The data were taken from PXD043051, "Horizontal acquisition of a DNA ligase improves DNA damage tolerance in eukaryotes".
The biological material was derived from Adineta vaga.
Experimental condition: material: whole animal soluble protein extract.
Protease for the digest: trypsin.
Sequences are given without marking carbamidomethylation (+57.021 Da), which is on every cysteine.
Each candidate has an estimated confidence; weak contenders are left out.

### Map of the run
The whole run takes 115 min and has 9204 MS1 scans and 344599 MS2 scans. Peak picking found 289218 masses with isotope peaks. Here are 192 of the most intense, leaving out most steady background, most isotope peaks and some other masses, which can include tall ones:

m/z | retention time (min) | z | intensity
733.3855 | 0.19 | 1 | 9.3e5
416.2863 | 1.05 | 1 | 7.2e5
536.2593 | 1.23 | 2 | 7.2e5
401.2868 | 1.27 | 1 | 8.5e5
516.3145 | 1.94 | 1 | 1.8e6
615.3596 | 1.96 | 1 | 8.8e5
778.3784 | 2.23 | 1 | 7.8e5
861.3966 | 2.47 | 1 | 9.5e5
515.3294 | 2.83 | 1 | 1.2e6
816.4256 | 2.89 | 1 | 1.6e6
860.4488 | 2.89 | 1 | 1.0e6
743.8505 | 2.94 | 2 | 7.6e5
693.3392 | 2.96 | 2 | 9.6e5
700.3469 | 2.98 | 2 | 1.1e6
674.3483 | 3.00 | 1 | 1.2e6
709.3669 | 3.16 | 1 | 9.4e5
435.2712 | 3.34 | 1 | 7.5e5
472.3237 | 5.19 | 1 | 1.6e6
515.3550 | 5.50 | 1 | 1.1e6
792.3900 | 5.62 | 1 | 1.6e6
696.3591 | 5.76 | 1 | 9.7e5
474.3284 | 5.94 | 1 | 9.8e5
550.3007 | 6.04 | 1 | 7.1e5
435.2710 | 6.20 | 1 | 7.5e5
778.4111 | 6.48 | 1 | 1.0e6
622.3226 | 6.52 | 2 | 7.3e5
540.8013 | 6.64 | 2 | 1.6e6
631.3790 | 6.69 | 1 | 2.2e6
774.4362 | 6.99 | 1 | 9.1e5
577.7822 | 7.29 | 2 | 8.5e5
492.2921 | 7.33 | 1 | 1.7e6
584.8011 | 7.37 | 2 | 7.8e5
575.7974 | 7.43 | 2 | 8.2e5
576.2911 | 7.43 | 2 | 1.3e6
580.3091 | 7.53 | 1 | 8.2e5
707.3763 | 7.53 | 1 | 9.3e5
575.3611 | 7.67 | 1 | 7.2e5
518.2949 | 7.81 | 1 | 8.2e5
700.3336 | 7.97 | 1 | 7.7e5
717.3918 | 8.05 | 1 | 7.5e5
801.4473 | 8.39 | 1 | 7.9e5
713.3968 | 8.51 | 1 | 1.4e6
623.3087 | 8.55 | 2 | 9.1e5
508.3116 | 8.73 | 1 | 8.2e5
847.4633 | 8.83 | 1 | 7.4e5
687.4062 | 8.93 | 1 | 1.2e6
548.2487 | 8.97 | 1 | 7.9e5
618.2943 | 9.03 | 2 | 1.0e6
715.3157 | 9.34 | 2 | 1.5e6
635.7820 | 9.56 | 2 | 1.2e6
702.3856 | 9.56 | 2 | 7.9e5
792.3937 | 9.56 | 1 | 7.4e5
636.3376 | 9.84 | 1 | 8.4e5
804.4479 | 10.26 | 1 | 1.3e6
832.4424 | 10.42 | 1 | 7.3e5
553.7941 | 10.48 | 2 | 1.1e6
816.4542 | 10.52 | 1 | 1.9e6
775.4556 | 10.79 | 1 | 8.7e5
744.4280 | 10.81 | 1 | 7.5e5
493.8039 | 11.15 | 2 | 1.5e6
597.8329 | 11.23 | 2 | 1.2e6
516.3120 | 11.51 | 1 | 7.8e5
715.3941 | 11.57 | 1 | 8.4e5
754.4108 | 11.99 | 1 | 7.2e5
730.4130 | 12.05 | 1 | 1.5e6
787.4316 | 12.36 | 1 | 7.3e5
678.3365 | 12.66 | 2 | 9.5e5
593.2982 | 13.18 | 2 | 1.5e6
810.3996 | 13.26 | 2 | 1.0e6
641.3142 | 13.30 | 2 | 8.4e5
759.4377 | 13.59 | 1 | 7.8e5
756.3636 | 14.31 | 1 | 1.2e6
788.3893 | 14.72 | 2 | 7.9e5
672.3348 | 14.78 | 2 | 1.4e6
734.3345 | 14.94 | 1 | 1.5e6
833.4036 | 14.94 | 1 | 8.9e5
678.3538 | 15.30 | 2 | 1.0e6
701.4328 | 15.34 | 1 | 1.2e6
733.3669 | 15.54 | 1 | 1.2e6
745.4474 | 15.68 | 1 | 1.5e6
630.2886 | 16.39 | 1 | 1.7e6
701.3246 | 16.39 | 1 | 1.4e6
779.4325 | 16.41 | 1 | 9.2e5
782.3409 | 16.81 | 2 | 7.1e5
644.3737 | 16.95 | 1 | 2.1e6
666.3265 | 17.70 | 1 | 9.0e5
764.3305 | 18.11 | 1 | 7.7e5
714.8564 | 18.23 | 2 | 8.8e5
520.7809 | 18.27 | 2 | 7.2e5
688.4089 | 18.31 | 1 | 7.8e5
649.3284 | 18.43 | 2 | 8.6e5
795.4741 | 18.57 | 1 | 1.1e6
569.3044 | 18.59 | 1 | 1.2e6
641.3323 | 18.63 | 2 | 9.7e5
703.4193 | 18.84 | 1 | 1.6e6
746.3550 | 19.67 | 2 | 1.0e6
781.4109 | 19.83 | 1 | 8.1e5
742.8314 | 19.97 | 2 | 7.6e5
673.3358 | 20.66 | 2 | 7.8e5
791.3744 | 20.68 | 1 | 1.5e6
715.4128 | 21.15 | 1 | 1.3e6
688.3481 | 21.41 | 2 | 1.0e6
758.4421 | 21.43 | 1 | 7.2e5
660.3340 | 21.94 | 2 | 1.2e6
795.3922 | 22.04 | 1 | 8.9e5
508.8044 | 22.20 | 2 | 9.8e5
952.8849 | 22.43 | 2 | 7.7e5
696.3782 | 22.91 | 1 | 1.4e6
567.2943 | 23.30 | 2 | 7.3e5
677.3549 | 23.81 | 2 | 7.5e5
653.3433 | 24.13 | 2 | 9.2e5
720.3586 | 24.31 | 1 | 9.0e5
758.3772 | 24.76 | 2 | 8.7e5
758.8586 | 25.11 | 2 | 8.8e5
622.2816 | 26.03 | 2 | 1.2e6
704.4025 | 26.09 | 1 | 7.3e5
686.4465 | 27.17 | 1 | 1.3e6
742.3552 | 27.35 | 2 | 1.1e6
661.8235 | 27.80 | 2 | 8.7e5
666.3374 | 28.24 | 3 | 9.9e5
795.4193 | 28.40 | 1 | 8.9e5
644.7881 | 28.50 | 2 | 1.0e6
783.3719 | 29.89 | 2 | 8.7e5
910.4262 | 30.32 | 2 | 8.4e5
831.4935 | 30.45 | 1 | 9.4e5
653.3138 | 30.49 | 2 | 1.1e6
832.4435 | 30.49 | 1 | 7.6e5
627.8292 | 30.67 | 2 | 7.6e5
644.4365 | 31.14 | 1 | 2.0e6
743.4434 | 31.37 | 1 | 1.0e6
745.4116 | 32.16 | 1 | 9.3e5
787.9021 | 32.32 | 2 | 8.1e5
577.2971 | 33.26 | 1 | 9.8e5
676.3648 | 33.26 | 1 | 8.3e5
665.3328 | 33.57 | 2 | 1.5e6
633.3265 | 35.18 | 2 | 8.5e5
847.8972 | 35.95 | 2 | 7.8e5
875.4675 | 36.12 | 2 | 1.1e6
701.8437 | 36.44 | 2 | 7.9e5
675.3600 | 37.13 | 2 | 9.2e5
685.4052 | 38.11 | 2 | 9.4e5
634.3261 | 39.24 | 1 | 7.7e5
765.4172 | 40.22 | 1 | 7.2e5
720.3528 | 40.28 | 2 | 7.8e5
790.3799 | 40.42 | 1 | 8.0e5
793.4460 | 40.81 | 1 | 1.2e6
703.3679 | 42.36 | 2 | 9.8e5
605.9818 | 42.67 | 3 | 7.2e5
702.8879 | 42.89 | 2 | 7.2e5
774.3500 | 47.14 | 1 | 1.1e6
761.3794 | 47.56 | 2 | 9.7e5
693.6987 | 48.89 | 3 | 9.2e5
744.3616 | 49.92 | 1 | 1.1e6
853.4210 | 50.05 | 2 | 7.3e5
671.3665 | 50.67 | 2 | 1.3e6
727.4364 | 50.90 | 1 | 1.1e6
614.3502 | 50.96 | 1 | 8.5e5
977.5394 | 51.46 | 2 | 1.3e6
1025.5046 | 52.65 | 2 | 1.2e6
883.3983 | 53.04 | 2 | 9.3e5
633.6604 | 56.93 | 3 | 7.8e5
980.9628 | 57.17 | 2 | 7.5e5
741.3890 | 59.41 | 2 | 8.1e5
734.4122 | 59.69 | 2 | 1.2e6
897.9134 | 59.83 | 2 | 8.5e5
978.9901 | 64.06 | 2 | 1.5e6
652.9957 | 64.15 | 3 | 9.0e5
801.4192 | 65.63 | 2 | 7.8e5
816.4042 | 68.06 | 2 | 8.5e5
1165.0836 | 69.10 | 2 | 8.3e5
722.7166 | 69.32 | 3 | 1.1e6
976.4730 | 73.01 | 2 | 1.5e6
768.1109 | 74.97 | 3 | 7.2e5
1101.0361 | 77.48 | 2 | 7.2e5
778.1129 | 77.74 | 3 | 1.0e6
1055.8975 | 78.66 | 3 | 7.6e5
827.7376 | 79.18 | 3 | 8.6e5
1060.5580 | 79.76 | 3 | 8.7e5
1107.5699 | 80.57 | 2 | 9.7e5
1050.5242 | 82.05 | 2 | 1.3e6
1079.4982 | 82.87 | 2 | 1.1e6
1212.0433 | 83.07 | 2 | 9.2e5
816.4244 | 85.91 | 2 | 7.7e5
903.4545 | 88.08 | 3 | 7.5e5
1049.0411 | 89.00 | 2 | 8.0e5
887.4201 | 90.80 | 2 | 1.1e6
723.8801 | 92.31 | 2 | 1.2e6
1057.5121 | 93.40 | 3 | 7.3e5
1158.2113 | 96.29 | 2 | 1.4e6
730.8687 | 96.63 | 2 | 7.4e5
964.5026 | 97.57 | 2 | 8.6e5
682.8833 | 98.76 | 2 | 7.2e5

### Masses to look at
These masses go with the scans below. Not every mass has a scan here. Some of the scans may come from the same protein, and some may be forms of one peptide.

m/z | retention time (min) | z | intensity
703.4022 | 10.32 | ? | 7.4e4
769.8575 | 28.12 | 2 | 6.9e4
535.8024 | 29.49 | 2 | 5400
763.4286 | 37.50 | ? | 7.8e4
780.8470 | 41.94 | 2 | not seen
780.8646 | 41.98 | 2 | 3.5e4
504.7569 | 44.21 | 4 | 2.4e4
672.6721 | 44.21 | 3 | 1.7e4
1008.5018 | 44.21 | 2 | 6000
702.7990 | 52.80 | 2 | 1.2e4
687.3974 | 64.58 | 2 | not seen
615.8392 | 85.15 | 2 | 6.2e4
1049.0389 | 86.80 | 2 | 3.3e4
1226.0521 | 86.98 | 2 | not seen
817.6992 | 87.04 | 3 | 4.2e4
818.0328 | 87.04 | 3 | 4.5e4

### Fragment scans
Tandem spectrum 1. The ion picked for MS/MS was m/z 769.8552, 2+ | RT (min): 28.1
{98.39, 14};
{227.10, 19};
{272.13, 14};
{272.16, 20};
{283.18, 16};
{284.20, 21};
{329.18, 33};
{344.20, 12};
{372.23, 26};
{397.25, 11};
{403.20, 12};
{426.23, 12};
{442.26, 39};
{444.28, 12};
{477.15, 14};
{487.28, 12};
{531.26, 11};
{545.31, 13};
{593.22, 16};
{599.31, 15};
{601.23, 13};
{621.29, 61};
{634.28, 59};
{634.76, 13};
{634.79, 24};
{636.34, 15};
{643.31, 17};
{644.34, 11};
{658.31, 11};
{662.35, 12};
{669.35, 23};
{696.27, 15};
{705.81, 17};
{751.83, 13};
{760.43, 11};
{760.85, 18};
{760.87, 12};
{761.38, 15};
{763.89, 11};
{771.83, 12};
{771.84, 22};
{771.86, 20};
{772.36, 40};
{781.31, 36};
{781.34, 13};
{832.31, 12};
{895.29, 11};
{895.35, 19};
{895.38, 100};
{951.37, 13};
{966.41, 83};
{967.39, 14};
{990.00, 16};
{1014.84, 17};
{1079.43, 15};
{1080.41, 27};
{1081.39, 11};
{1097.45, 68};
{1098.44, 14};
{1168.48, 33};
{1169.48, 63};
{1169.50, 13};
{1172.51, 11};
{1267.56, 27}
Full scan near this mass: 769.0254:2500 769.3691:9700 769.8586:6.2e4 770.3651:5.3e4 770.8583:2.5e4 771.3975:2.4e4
Ion assignments: 621.29 = y6, 781.34 = y7 +C, 895.38 = y8 +N, 966.41 = y9 +A, 1097.45 = y10 +M, 1168.48 = y11 +A, 1267.56 = y12 +V, 634.28 = y12++, 272.16 = b3 +SAI, 442.26 = b5 +VA, 644.34 = b7 +MA, 272.13 = y2-NH3, 1079.43 = y10-H2O, 1080.41 = y10-NH3, 760.85 = parent-H2O++
Suggested sequence: SAIVAMANCSTGSNR, very strong
From: Glycogen debranching enzyme (EDS130_LOCUS20748, A0A814Q5S2, Adineta ricciae)

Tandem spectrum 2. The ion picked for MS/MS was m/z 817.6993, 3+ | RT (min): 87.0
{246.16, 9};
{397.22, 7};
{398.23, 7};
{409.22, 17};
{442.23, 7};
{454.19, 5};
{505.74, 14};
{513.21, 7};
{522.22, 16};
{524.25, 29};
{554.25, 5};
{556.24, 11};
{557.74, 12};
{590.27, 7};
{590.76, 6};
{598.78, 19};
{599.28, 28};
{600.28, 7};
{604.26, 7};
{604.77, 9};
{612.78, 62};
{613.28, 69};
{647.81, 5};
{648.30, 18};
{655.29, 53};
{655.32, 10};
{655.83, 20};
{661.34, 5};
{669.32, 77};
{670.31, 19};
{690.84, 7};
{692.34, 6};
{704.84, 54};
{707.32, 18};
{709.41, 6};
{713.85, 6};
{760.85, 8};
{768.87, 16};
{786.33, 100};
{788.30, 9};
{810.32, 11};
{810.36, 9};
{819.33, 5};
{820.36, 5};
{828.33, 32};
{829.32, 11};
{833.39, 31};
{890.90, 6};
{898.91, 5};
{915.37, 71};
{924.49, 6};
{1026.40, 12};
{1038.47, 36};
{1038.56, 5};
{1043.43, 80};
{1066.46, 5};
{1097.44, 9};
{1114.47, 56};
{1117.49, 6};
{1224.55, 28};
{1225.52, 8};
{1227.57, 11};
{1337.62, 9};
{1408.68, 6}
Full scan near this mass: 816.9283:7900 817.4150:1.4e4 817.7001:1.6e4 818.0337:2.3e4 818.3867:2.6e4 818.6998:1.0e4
Ion assignments: 246.16 = y2 +AR, 409.22 = y3 +Y, 524.25 = y4 +D, 655.29 = y5 +M, 786.33 = y6 +M, 915.37 = y7 +E, 1043.43 = y8 +Q, 522.22 = y8++, 1114.47 = y9 +A, 557.74 = y9++, 707.32 = y11++ +WL, 828.33 = b7, 1038.47 = b9 +PL, 1224.55 = b10 +W, 612.78 = b10++, 1337.62 = b11 +L, 669.32 = b11++, 1408.68 = b12 +A, 704.84 = b12++, 768.87 = b13++ +Q, 833.39 = b14++ +E, 898.91 = b15++ +M, 1026.40 = y8-NH3, 513.21 = y8-H2O++, 1097.44 = y9-NH3, 810.32 = b7-H2O, 454.19 = b8-H2O++, 604.26 = b10-NH3++, 397.22 = int(PLW), 442.23 = int(LAQE), 613.28 = b10++ 13C
Suggested sequence: LDNCHSTPLWLAQEMMDYAR, very strong
From: Glycogen debranching enzyme (EDS130_LOCUS20748, A0A814Q5S2, Adineta ricciae)

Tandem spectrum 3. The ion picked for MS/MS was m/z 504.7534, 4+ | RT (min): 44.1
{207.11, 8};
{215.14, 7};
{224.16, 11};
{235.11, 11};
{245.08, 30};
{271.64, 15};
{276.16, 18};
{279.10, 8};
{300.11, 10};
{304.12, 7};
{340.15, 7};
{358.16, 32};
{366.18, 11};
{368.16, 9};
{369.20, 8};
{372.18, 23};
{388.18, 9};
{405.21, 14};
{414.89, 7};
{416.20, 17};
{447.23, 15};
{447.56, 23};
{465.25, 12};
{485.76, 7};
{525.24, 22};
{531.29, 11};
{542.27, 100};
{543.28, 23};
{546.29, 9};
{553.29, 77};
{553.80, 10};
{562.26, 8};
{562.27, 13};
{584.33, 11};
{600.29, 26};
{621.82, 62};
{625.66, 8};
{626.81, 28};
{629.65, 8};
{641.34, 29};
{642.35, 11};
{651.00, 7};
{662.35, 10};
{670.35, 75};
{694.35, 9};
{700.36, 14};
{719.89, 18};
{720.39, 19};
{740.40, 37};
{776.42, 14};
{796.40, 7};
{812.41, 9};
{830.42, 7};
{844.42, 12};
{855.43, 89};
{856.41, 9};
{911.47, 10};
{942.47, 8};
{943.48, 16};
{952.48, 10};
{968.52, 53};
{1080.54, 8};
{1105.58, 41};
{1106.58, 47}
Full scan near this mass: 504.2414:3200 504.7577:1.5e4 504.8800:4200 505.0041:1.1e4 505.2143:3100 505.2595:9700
Ion assignments: 276.16 = y2 +TR, 405.21 = y3 +E, 542.27 = y4 +H, 271.64 = y4++, 641.34 = y5 +V, 740.40 = y6 +V, 855.43 = y7 +D, 968.52 = y8 +I, 1105.58 = y9 +H, 553.29 = y9++, 369.20 = y9+++, 621.82 = y10++ +H, 414.89 = y10+++, 670.35 = y11++ +P, 447.23 = y11+++, 719.89 = y12++ +V, 776.42 = y13++ +L, 388.18 = y3-NH3, 525.24 = y4-NH3, 245.08 = int(DE), 279.10 = int(YD), 358.16 = int(DEL), 366.18 = int(HID), 368.16 = int(HET), 372.18 = int(PHH), 600.29 = int(PHHID), 447.56 = y11+++ 13C, 720.39 = y12++ 13C, 1106.58 = y9 13C
Suggested sequence: GYDELVPHHIDVVHETR, very strong
From: Glycogen debranching enzyme (EDS130_LOCUS20748, A0A814Q5S2, Adineta ricciae)

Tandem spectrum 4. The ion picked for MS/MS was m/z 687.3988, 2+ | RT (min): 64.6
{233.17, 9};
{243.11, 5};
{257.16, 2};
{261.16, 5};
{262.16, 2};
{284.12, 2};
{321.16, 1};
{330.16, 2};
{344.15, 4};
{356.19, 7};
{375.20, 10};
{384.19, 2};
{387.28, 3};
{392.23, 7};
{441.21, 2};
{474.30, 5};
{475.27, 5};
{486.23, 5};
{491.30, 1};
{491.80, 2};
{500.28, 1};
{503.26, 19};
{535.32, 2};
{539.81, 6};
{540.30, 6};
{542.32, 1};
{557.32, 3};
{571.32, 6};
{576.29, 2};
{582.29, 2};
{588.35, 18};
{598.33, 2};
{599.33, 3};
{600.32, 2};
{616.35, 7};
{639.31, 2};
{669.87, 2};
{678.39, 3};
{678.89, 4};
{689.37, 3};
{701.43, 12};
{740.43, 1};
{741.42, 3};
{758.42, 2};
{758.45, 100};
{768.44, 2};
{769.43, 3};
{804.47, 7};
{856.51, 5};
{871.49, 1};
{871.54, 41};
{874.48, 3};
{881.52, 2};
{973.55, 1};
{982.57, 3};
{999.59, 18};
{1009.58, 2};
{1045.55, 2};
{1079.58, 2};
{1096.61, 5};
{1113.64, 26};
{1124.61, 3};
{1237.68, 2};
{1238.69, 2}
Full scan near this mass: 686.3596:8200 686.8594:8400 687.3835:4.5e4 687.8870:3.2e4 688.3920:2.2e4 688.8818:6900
Ion assignments: 387.28 = y3 +LVR, 474.30 = y4 +S, 588.35 = y5 +N, 701.43 = y6 +I, 758.45 = y7 +G, 871.54 = y8 +I, 999.59 = y9 +Q, 1113.64 = y10 +N, 557.32 = y10++, 261.16 = b2 +FI, 375.20 = b3 +N, 503.26 = b4 +Q, 616.35 = b5 +I, 257.16 = y2-NH3, 571.32 = y5-NH3, 741.42 = y7-NH3, 982.57 = y9-NH3, 491.30 = y9-H2O++, 1096.61 = y10-NH3, 486.23 = b4-NH3, 598.33 = b5-H2O, 768.44 = b7-H2O, 769.43 = b7-NH3, 233.17 = a2, 475.27 = a4, 678.39 = parent-H2O++, 678.89 = parent-NH3++, 243.11 = int(NQ), 356.19 = int(INQ)
Suggested sequence: FINQIGINSLVR, very strong
From: Glycogen debranching enzyme (EDS130_LOCUS20748, A0A814Q5S2, Adineta ricciae)

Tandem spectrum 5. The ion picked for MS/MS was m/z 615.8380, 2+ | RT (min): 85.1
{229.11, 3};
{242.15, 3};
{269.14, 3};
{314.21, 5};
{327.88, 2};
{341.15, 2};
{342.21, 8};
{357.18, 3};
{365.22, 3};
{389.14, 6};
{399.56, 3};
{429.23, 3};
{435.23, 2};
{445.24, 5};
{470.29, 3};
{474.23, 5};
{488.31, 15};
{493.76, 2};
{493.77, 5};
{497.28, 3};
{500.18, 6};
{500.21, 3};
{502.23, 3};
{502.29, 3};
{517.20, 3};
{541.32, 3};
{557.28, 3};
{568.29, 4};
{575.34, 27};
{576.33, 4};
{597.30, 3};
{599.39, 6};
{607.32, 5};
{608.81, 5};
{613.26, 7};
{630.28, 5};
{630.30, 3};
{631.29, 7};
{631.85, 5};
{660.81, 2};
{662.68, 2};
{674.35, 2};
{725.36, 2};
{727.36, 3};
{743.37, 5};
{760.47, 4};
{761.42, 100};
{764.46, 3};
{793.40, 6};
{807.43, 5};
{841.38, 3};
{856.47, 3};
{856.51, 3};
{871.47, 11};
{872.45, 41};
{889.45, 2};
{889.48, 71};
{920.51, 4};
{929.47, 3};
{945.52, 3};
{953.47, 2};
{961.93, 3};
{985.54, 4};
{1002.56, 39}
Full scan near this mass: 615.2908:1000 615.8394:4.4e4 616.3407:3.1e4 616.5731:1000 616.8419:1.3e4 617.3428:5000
Ion assignments: 488.31 = y4, 575.34 = y5 +S, 761.42 = y6 +W, 889.48 = y7 +Q, 445.24 = y7++, 1002.56 = y8 +L, 229.11 = b2 +DL, 342.21 = b3 +L, 743.37 = b6 +QWS, 470.29 = y4-H2O, 871.47 = y7-H2O, 872.45 = y7-NH3, 985.54 = y8-NH3, 725.36 = b6-H2O, 841.38 = b7-NH3, 953.47 = b8-H2O, 314.21 = a3, 607.32 = parent-NH3++, 242.15 = int(LQ), 389.14 = int(WSD), 502.23 = int(WSDI), 517.20 = int(QWSD), 541.32 = int(LLQW)
Suggested sequence: DLLQWSDIIK, very strong
From: Glycogen debranching enzyme (EDS130_LOCUS20748, A0A814Q5S2, Adineta ricciae)

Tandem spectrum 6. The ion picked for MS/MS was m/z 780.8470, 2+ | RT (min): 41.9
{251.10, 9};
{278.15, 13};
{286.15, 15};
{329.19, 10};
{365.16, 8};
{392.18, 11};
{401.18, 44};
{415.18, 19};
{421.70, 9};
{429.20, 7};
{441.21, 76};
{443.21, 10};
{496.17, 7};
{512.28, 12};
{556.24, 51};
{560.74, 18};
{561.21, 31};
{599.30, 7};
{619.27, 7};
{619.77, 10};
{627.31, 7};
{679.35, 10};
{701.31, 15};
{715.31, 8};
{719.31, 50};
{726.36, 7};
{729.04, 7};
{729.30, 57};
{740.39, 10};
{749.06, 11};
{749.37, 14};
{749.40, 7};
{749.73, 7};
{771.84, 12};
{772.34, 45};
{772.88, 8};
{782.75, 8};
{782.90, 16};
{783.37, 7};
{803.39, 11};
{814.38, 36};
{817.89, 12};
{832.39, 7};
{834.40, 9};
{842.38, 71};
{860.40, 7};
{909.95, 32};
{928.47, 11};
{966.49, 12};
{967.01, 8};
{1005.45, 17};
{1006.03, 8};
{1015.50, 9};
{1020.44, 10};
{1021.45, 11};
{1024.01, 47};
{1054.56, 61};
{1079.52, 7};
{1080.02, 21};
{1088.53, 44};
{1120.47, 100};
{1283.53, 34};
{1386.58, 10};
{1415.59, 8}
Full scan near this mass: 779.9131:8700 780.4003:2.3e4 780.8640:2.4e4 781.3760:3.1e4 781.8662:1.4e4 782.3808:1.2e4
Ion assignments: 278.15 = y2 +MK, 441.21 = y3 +Y, 556.24 = y4 +D, 719.31 = y5 +Y, 832.39 = y6 +L, 286.15 = b2 +RE, 401.18 = b3 +D, 561.21 = b4 +C, 729.30 = b6 +PA, 365.16 = b6++, 842.38 = b7 +L, 421.70 = b7++, 1005.45 = b8 +Y, 1120.47 = b9 +D, 560.74 = b9++, 1283.53 = b10 +Y, 701.31 = y5-H2O, 814.38 = y6-H2O, 443.21 = y7-H2O++, 1386.58 = y11-H2O, 771.84 = parent-H2O++, 772.34 = parent-NH3++, 392.18 = int(LYD)
Suggested sequence: REDCPALYDYMK, very strong
From: Glycogen debranching enzyme (EDS130_LOCUS20748, A0A814Q5S2, Adineta ricciae)

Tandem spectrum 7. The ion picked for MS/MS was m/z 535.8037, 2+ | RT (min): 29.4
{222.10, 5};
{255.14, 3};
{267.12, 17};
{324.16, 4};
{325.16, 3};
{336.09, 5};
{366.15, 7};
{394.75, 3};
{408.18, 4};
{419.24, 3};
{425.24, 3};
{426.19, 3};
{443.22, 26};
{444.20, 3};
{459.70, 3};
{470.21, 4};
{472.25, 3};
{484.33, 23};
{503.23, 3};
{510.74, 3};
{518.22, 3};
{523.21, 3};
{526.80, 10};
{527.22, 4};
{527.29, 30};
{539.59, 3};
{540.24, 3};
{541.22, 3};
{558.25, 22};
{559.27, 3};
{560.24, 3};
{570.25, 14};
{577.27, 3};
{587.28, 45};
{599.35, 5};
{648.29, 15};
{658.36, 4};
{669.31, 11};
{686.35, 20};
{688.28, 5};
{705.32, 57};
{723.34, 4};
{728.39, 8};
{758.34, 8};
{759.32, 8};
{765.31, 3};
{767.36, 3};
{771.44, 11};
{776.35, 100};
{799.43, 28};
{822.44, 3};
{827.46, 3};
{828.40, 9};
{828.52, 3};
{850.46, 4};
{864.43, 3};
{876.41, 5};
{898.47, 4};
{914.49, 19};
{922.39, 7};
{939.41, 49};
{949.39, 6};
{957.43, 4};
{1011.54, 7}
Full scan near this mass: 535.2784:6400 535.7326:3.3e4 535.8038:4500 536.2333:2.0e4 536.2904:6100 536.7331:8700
Ion assignments: 484.33 = y4, 599.35 = y5 +D, 728.39 = y6 +E, 827.46 = y7 +V, 914.49 = y8 +S, 472.25 = b4, 587.28 = b5 +D, 686.35 = b6 +V, 799.43 = b7 +L, 255.14 = y2-NH3, 570.25 = b5-NH3, 669.31 = b6-NH3, 771.44 = a7, 526.80 = parent-H2O++, 527.29 = parent-NH3++, 425.24 = int(DVLP)
Suggested sequence: RSVEDVLPR, very strong
From: Glycogen debranching enzyme (EDS130_LOCUS20748, A0A814Q5S2, Adineta ricciae)

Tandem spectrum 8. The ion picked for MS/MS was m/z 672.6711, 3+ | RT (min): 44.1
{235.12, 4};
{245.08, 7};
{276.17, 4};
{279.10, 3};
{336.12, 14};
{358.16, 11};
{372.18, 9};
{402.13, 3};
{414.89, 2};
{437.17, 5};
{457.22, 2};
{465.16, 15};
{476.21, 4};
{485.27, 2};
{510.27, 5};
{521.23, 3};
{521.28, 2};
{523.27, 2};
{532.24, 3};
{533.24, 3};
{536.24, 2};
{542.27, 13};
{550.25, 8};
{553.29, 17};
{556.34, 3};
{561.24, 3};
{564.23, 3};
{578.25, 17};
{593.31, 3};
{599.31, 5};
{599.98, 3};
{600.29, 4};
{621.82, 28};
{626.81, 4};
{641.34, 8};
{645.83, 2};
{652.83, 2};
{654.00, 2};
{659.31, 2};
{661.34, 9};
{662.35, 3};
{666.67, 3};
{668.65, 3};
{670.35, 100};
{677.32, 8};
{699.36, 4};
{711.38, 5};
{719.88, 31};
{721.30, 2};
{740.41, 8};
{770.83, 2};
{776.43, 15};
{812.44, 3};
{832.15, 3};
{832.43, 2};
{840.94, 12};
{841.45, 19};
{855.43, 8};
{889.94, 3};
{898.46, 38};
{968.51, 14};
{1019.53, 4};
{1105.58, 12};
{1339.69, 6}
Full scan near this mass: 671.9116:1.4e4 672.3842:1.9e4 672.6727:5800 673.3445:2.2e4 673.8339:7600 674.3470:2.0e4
Same neutral mass as scan 3, in a different charge state and at about the same time. Recurring here: scan 3's y7, y8, y9, y9++, y10++, y11++, y12++ and y13++.
Ion assignments: 276.17 = y2 +TR, 542.27 = y4 +HE, 641.34 = y5 +V, 740.41 = y6 +V, 855.43 = y7 +D, 968.51 = y8 +I, 1105.58 = y9 +H, 553.29 = y9++, 621.82 = y10++ +H, 1339.69 = y11 +P, 670.35 = y11++, 719.88 = y12++ +V, 776.43 = y13++ +L, 840.94 = y14++ +E, 898.46 = y15++ +D, 599.31 = y15+++, 336.12 = b3 +GYD, 465.16 = b4 +E, 578.25 = b5 +L, 677.32 = b6 +V, 661.34 = y11-H2O++, 832.43 = y14-NH3++, 889.94 = y15-NH3++, 659.31 = b6-H2O, 437.17 = a4, 550.25 = a5, 666.67 = parent-H2O+++, 235.12 = int(PH), 245.08 = int(DE), 279.10 = int(YD), 358.16 = int(DEL), 372.18 = int(PHH), 485.27 = int(PHHI), 600.29 = int(PHHID), 699.36 = int(PHHIDV), 841.45 = y14++ 13C
Suggested sequence: GYDELVPHHIDVVHETR, very strong
From: Glycogen debranching enzyme (EDS130_LOCUS20748, A0A814Q5S2, Adineta ricciae)

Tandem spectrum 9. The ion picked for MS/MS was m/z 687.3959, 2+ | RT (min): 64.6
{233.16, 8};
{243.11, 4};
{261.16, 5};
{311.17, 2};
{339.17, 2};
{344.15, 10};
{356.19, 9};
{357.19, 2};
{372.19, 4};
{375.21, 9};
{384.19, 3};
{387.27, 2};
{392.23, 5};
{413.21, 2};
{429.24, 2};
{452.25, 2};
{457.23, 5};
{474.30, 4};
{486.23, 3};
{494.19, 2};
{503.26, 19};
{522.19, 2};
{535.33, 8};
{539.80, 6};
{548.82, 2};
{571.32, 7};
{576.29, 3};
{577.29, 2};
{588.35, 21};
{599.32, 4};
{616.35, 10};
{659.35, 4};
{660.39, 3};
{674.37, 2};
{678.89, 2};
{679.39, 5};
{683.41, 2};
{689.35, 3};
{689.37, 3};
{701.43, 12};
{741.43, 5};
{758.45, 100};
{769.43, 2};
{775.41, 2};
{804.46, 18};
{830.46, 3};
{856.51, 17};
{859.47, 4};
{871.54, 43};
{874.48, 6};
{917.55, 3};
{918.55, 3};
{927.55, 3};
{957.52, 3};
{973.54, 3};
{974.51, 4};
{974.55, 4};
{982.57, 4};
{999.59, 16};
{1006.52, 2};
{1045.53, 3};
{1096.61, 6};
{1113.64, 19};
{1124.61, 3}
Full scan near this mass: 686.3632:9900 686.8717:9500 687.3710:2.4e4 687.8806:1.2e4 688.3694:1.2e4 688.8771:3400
The same precursor as scan 4 and at about the same time. The peaks in common include that scan's y3, y4, y5, y6, y7, y8, y9 and y10.
Ion assignments: 387.27 = y3 +LVR, 474.30 = y4 +S, 588.35 = y5 +N, 701.43 = y6 +I, 758.45 = y7 +G, 871.54 = y8 +I, 999.59 = y9 +Q, 1113.64 = y10 +N, 261.16 = b2 +FI, 375.21 = b3 +N, 503.26 = b4 +Q, 616.35 = b5 +I, 571.32 = y5-NH3, 741.43 = y7-NH3, 982.57 = y9-NH3, 1096.61 = y10-NH3, 548.82 = y10-NH3++, 357.19 = b3-H2O, 486.23 = b4-NH3, 599.32 = b5-NH3, 769.43 = b7-NH3, 233.16 = a2, 678.89 = parent-NH3++, 243.11 = int(NQ), 356.19 = int(INQ), 372.19 = int(GINS), 413.21 = int(NQIG)
Suggested sequence: FINQIGINSLVR, very strong
From: Glycogen debranching enzyme (EDS130_LOCUS20748, A0A814Q5S2, Adineta ricciae)

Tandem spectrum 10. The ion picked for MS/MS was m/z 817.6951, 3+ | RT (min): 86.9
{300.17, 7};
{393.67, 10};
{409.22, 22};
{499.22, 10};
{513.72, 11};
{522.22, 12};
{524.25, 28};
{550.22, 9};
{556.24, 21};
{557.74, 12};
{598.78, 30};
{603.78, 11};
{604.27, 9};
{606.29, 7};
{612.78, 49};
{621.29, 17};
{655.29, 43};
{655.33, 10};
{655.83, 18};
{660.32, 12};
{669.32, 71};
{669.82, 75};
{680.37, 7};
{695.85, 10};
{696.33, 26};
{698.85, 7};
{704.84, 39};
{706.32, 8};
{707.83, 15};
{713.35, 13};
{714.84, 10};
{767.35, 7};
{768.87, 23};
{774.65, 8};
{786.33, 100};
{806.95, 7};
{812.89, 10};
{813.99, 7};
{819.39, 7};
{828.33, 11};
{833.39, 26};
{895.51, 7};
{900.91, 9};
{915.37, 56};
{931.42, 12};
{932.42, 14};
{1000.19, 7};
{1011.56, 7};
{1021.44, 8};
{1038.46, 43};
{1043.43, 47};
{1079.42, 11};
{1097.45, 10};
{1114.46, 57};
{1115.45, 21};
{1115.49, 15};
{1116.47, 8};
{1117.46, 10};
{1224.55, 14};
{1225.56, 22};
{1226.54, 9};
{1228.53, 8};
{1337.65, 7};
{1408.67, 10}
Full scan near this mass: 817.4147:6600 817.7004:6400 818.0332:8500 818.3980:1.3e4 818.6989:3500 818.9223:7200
The same precursor as scan 2 and at about the same time. Recurring here: scan 2's y4, y5, y6, y7, y8, y8++, y9 and y9++.
Ion assignments: 409.22 = y3 +YAR, 524.25 = y4 +D, 655.29 = y5 +M, 786.33 = y6 +M, 393.67 = y6++, 915.37 = y7 +E, 1043.43 = y8 +Q, 522.22 = y8++, 1114.46 = y9 +A, 557.74 = y9++, 828.33 = b7, 1038.46 = b9 +PL, 1224.55 = b10 +W, 612.78 = b10++, 669.32 = b11++ +L, 1408.67 = b12 +A, 704.84 = b12++, 768.87 = b13++ +Q, 833.39 = b14++ +E, 1097.45 = y9-NH3, 1021.44 = b9-NH3, 660.32 = b11-H2O++, 696.33 = b12-NH3++, 300.17 = int(LW), 669.82 = b11++ 13C
Suggested sequence: LDNCHSTPLWLAQEMMDYAR, strong
From: Glycogen debranching enzyme (EDS130_LOCUS20748, A0A814Q5S2, Adineta ricciae)

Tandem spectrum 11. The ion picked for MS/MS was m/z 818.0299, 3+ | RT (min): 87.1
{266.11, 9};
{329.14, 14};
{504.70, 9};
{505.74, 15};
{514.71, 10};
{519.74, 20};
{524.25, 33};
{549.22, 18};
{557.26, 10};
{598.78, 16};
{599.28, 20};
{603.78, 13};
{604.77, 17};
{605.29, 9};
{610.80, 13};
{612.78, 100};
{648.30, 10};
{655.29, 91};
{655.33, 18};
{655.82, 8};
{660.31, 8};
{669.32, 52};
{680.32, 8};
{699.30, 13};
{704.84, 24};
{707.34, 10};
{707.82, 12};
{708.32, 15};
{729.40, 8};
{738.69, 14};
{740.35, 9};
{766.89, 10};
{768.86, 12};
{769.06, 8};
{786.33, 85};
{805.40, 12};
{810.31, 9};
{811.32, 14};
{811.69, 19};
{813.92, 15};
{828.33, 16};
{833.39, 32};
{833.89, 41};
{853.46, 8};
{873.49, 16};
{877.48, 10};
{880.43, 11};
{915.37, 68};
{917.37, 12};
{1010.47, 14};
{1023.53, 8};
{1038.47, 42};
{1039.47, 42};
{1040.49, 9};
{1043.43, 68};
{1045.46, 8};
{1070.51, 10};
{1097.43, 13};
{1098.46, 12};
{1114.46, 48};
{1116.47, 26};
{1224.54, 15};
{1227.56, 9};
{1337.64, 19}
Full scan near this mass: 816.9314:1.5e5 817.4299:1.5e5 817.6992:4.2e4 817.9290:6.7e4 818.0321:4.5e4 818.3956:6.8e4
Ion assignments: 524.25 = y4, 655.29 = y5 +M, 786.33 = y6 +M, 915.37 = y7 +E, 1043.43 = y8 +Q, 1114.46 = y9 +A, 1227.56 = y10 +L, 828.33 = b7, 1038.47 = b9 +PL, 519.74 = b9++, 1224.54 = b10 +W, 612.78 = b10++, 1337.64 = b11 +L, 669.32 = b11++, 704.84 = b12++ +A, 768.86 = b13++ +Q, 833.39 = b14++ +E, 1097.43 = y9-NH3, 549.22 = y9-NH3++, 810.31 = b7-H2O, 603.78 = b10-H2O++, 660.31 = b11-H2O++, 1010.47 = a9, 811.69 = parent-H2O+++, 811.32 = b7-H2O 13C, 833.89 = b14++ 13C, 1039.47 = b9 13C
Suggested sequence: LDNCHSTPLWLAQEMMDYAR isolated at M+1, strong
From: Glycogen debranching enzyme (EDS130_LOCUS20748, A0A814Q5S2, Adineta ricciae)

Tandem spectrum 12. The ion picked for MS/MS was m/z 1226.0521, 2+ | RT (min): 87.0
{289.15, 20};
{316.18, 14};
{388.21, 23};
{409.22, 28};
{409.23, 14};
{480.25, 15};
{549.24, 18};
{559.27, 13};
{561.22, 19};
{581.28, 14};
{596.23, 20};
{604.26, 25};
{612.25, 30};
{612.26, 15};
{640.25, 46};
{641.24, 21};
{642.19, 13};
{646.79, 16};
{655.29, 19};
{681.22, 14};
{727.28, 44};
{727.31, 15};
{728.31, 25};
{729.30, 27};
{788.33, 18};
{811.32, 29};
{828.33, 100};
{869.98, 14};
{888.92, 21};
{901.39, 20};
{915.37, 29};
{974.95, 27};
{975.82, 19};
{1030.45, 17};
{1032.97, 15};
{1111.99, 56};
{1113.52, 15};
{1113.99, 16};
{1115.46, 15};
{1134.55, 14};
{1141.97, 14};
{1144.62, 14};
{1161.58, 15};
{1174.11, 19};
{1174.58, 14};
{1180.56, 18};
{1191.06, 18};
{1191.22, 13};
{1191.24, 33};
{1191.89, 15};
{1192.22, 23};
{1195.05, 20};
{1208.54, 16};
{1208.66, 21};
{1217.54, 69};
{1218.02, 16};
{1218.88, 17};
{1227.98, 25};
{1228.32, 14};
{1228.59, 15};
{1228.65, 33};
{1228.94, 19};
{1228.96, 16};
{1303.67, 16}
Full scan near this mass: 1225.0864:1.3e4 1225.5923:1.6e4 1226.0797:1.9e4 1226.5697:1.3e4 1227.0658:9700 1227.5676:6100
Same neutral mass as scan 2, in a different charge state and at about the same time. Recurring here: that scan's b7, y3, y5 and y7.
Ion assignments: 409.22 = y3 +YAR, 655.29 = y5 +MD, 915.37 = y7 +EM, 974.95 = y16++, 1111.99 = y18++ +NC, 640.25 = b5, 727.28 = b6 +S, 828.33 = b7 +T, 604.26 = b10-NH3++, 612.25 = a5, 1217.54 = parent-NH3++
Suggested sequence: LDNCHSTPLWLAQEMMDYAR, strong
From: Glycogen debranching enzyme (EDS130_LOCUS20748, A0A814Q5S2, Adineta ricciae)

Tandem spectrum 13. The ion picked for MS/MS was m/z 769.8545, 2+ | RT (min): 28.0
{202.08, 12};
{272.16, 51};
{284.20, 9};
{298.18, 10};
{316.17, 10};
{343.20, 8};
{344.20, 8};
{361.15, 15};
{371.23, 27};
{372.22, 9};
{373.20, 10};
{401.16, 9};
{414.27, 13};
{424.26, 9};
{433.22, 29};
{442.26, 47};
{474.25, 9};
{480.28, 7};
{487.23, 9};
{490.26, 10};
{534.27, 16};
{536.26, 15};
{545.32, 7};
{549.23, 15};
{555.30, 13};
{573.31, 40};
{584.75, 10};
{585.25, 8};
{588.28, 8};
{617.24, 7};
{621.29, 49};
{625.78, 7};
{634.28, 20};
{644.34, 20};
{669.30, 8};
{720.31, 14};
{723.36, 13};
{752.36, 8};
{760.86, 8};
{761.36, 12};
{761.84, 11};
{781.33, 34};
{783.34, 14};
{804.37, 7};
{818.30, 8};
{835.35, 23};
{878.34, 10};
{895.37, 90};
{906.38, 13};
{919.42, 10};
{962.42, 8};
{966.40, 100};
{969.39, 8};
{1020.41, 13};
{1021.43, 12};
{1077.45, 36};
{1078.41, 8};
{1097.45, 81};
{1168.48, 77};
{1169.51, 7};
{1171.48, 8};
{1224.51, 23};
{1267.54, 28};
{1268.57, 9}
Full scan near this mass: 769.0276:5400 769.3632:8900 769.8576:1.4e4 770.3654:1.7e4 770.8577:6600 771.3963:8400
The same precursor as scan 1 and at about the same time. Recurring here: that scan's y6, y7, y8, y9, y10, y11, y12 and y12++.
Ion assignments: 433.22 = y4, 534.27 = y5 +T, 621.29 = y6 +S, 781.33 = y7 +C, 895.37 = y8 +N, 966.40 = y9 +A, 1097.45 = y10 +M, 549.23 = y10++, 1168.48 = y11 +A, 1267.54 = y12 +V, 634.28 = y12++, 272.16 = b3 +SAI, 371.23 = b4 +V, 442.26 = b5 +A, 573.31 = b6 +M, 644.34 = b7 +A, 878.34 = y8-NH3, 424.26 = b5-H2O, 555.30 = b6-H2O, 414.27 = a5, 760.86 = parent-H2O++, 202.08 = int(SN), 284.20 = int(AIV), 761.36 = parent-H2O++ 13C
Suggested sequence: SAIVAMANCSTGSNR, very strong
From: Glycogen debranching enzyme (EDS130_LOCUS20748, A0A814Q5S2, Adineta ricciae)

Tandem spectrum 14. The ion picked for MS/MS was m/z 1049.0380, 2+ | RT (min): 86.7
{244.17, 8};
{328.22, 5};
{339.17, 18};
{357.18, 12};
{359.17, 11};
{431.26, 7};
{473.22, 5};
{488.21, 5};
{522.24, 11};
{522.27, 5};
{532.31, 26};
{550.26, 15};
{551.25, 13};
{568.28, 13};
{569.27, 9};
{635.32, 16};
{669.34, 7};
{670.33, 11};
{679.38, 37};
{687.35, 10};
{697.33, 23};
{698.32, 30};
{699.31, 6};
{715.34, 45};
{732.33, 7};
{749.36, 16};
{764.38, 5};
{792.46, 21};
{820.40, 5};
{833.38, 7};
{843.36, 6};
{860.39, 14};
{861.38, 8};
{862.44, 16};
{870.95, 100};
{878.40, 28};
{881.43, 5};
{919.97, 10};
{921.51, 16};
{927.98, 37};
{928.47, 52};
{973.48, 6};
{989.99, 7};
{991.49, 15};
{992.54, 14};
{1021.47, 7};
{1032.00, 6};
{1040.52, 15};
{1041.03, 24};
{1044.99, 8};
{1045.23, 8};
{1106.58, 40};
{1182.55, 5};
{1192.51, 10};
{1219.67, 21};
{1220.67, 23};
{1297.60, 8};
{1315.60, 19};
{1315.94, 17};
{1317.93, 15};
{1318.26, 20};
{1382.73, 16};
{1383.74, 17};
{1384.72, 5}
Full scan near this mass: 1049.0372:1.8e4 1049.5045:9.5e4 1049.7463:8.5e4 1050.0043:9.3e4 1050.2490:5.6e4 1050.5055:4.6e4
Ion assignments: 431.26 = y4, 532.31 = y5 +T, 679.38 = y6 +F, 792.46 = y7 +L, 921.51 = y8 +E, 992.54 = y9 +A, 1106.58 = y10 +N, 1219.67 = y11 +I, 1382.73 = y12 +Y, 870.95 = y15++ +PNF, 927.98 = y16++ +N, 357.18 = b3 +EIN, 568.28 = b5 +PN, 715.34 = b6 +F, 878.40 = b7 +Y, 991.49 = b8 +I, 862.44 = y15-NH3++, 339.17 = b3-H2O, 550.26 = b5-H2O, 697.33 = b6-H2O, 860.39 = b7-H2O, 861.38 = b7-NH3, 973.48 = b8-H2O, 687.35 = a6, 1040.52 = parent-NH3++, 359.17 = int(PNF), 473.22 = int(NPNF), 522.24 = int(PNFY), 635.32 = int(PNFYI), 749.36 = int(PNFYIN), 928.47 = y16++ 13C, 1041.03 = parent-NH3++ 13C, 1220.67 = y11 13C, 1383.74 = y12 13C
Suggested sequence: EINPNFYINAELFTGNIK, very strong
From: Glycogen debranching enzyme (EDS130_LOCUS20748, A0A814Q5S2, Adineta ricciae)

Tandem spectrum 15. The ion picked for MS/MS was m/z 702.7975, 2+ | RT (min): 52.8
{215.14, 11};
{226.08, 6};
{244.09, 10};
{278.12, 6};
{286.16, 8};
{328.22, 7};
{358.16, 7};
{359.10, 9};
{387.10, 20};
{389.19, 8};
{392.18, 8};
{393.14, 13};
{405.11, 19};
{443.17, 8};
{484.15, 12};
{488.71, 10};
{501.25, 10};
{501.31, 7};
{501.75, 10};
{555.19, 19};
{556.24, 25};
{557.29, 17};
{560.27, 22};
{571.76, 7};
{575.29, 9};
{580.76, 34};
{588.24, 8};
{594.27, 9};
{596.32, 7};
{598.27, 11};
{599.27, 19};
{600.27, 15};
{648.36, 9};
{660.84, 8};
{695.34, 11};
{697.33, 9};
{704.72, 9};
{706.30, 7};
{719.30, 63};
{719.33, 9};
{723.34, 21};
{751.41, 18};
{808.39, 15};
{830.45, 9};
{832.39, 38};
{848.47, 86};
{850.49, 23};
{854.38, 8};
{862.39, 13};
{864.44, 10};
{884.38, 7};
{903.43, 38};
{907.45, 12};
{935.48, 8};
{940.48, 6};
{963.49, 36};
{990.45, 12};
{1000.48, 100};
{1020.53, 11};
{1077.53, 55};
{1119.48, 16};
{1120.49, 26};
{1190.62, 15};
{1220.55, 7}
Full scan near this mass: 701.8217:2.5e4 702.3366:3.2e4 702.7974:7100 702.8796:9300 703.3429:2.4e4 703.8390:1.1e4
Against scan 6, this peptide measures about 156.10 Da lighter. The peaks in common include scan 6's y4, y5 and y6. Moved by the same mass: that scan's b4 to 405.11 (b3 here).
Ion assignments: 556.24 = y4, 719.30 = y5 +Y, 832.39 = y6 +L, 903.43 = y7 +A, 1000.48 = y8 +P, 580.76 = y9++ +C, 405.11 = b3 +EDC, 387.10 = b3-H2O, 484.15 = b4-H2O, 555.19 = b5-H2O, 392.18 = int(LYD), 560.27 = int(PALYD), 723.34 = int(PALYDY)
Suggested sequence: EDCPALYDYMK, very strong
From: Glycogen debranching enzyme (EDS130_LOCUS20748, A0A814Q5S2, Adineta ricciae)
Likely interfering peptide: TLINDPSYNLVR, charge 2, m/z 702.88; its peaks: 215.14 = b2, 328.22 = b3, 501.31 = y4, 557.29 = b5, 751.41 = y6, 848.47 = y7, 963.49 = y8, 1077.53 = y9, 1190.62 = y10

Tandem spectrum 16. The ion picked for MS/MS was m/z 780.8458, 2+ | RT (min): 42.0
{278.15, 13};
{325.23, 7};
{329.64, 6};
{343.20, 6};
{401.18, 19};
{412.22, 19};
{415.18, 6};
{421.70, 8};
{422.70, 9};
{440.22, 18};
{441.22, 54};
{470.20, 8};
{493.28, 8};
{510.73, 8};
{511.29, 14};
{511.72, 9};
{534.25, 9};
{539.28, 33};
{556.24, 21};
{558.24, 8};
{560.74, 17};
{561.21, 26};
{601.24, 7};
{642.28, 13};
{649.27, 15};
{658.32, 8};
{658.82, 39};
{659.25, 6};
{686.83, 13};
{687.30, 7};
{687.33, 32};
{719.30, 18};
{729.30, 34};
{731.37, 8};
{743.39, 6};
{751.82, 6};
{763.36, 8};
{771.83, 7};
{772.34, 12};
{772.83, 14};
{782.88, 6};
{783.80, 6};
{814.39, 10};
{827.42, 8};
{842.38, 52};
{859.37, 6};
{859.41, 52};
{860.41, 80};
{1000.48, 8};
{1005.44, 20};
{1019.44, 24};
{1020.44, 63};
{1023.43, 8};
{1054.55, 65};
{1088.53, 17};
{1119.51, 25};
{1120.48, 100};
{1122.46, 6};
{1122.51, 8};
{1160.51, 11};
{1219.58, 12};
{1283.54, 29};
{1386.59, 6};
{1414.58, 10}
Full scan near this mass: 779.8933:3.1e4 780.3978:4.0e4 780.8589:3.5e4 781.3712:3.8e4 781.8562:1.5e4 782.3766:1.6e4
Same precursor as scan 6 and at about the same time. Shared peaks include that scan's b8, b9, b9++, b10, y2, y3, y4 and y5.
Ion assignments: 278.15 = y2 +MK, 441.22 = y3 +Y, 556.24 = y4 +D, 719.30 = y5 +Y, 1000.48 = y8 +PAL, 1160.51 = y9 +C, 401.18 = b3 +RED, 561.21 = b4 +C, 729.30 = b6 +PA, 842.38 = b7 +L, 421.70 = b7++, 1005.44 = b8 +Y, 1120.48 = b9 +D, 560.74 = b9++, 1283.54 = b10 +Y, 642.28 = b10++, 1414.58 = b11 +M, 814.39 = y6-H2O, 1386.59 = y11-H2O, 771.83 = parent-H2O++, 772.34 = parent-NH3++
Suggested sequence: REDCPALYDYMK, very strong
From: Glycogen debranching enzyme (EDS130_LOCUS20748, A0A814Q5S2, Adineta ricciae)

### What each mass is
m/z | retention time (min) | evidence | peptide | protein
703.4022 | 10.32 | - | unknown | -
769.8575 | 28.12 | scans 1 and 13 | SAIVAMANCSTGSNR | Glycogen debranching enzyme (A0A814Q5S2)
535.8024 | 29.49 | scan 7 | RSVEDVLPR | Glycogen debranching enzyme (A0A814Q5S2)
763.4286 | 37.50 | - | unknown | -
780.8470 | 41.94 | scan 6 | REDCPALYDYMK | Glycogen debranching enzyme (A0A814Q5S2)
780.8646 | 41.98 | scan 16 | REDCPALYDYMK | Glycogen debranching enzyme (A0A814Q5S2)
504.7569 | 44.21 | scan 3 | GYDELVPHHIDVVHETR | Glycogen debranching enzyme (A0A814Q5S2)
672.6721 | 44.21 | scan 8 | GYDELVPHHIDVVHETR | Glycogen debranching enzyme (A0A814Q5S2)
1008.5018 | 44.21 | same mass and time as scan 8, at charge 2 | GYDELVPHHIDVVHETR | Glycogen debranching enzyme (A0A814Q5S2)
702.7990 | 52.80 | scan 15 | EDCPALYDYMK | Glycogen debranching enzyme (A0A814Q5S2)
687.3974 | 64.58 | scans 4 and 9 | FINQIGINSLVR | Glycogen debranching enzyme (A0A814Q5S2)
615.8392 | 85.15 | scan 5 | DLLQWSDIIK | Glycogen debranching enzyme (A0A814Q5S2)
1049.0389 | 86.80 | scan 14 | EINPNFYINAELFTGNIK | Glycogen debranching enzyme (A0A814Q5S2)
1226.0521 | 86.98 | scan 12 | LDNCHSTPLWLAQEMMDYAR | Glycogen debranching enzyme (A0A814Q5S2)
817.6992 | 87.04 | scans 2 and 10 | LDNCHSTPLWLAQEMMDYAR | Glycogen debranching enzyme (A0A814Q5S2)
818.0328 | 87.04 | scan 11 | LDNCHSTPLWLAQEMMDYAR isolated at M+1 | Glycogen debranching enzyme (A0A814Q5S2)

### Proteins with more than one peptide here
- Scans 1, 2, 3, 4, 5, 6, 7, 8, 9, 10, 11, 12, 13, 14, 15 and 16: 9 peptides of Glycogen debranching enzyme (EDS130_LOCUS20748, A0A814Q5S2, Adineta ricciae). These scans cover residues 492-501, 508-519, 534-571, 576-587 and 645-685 of its 1526 residues.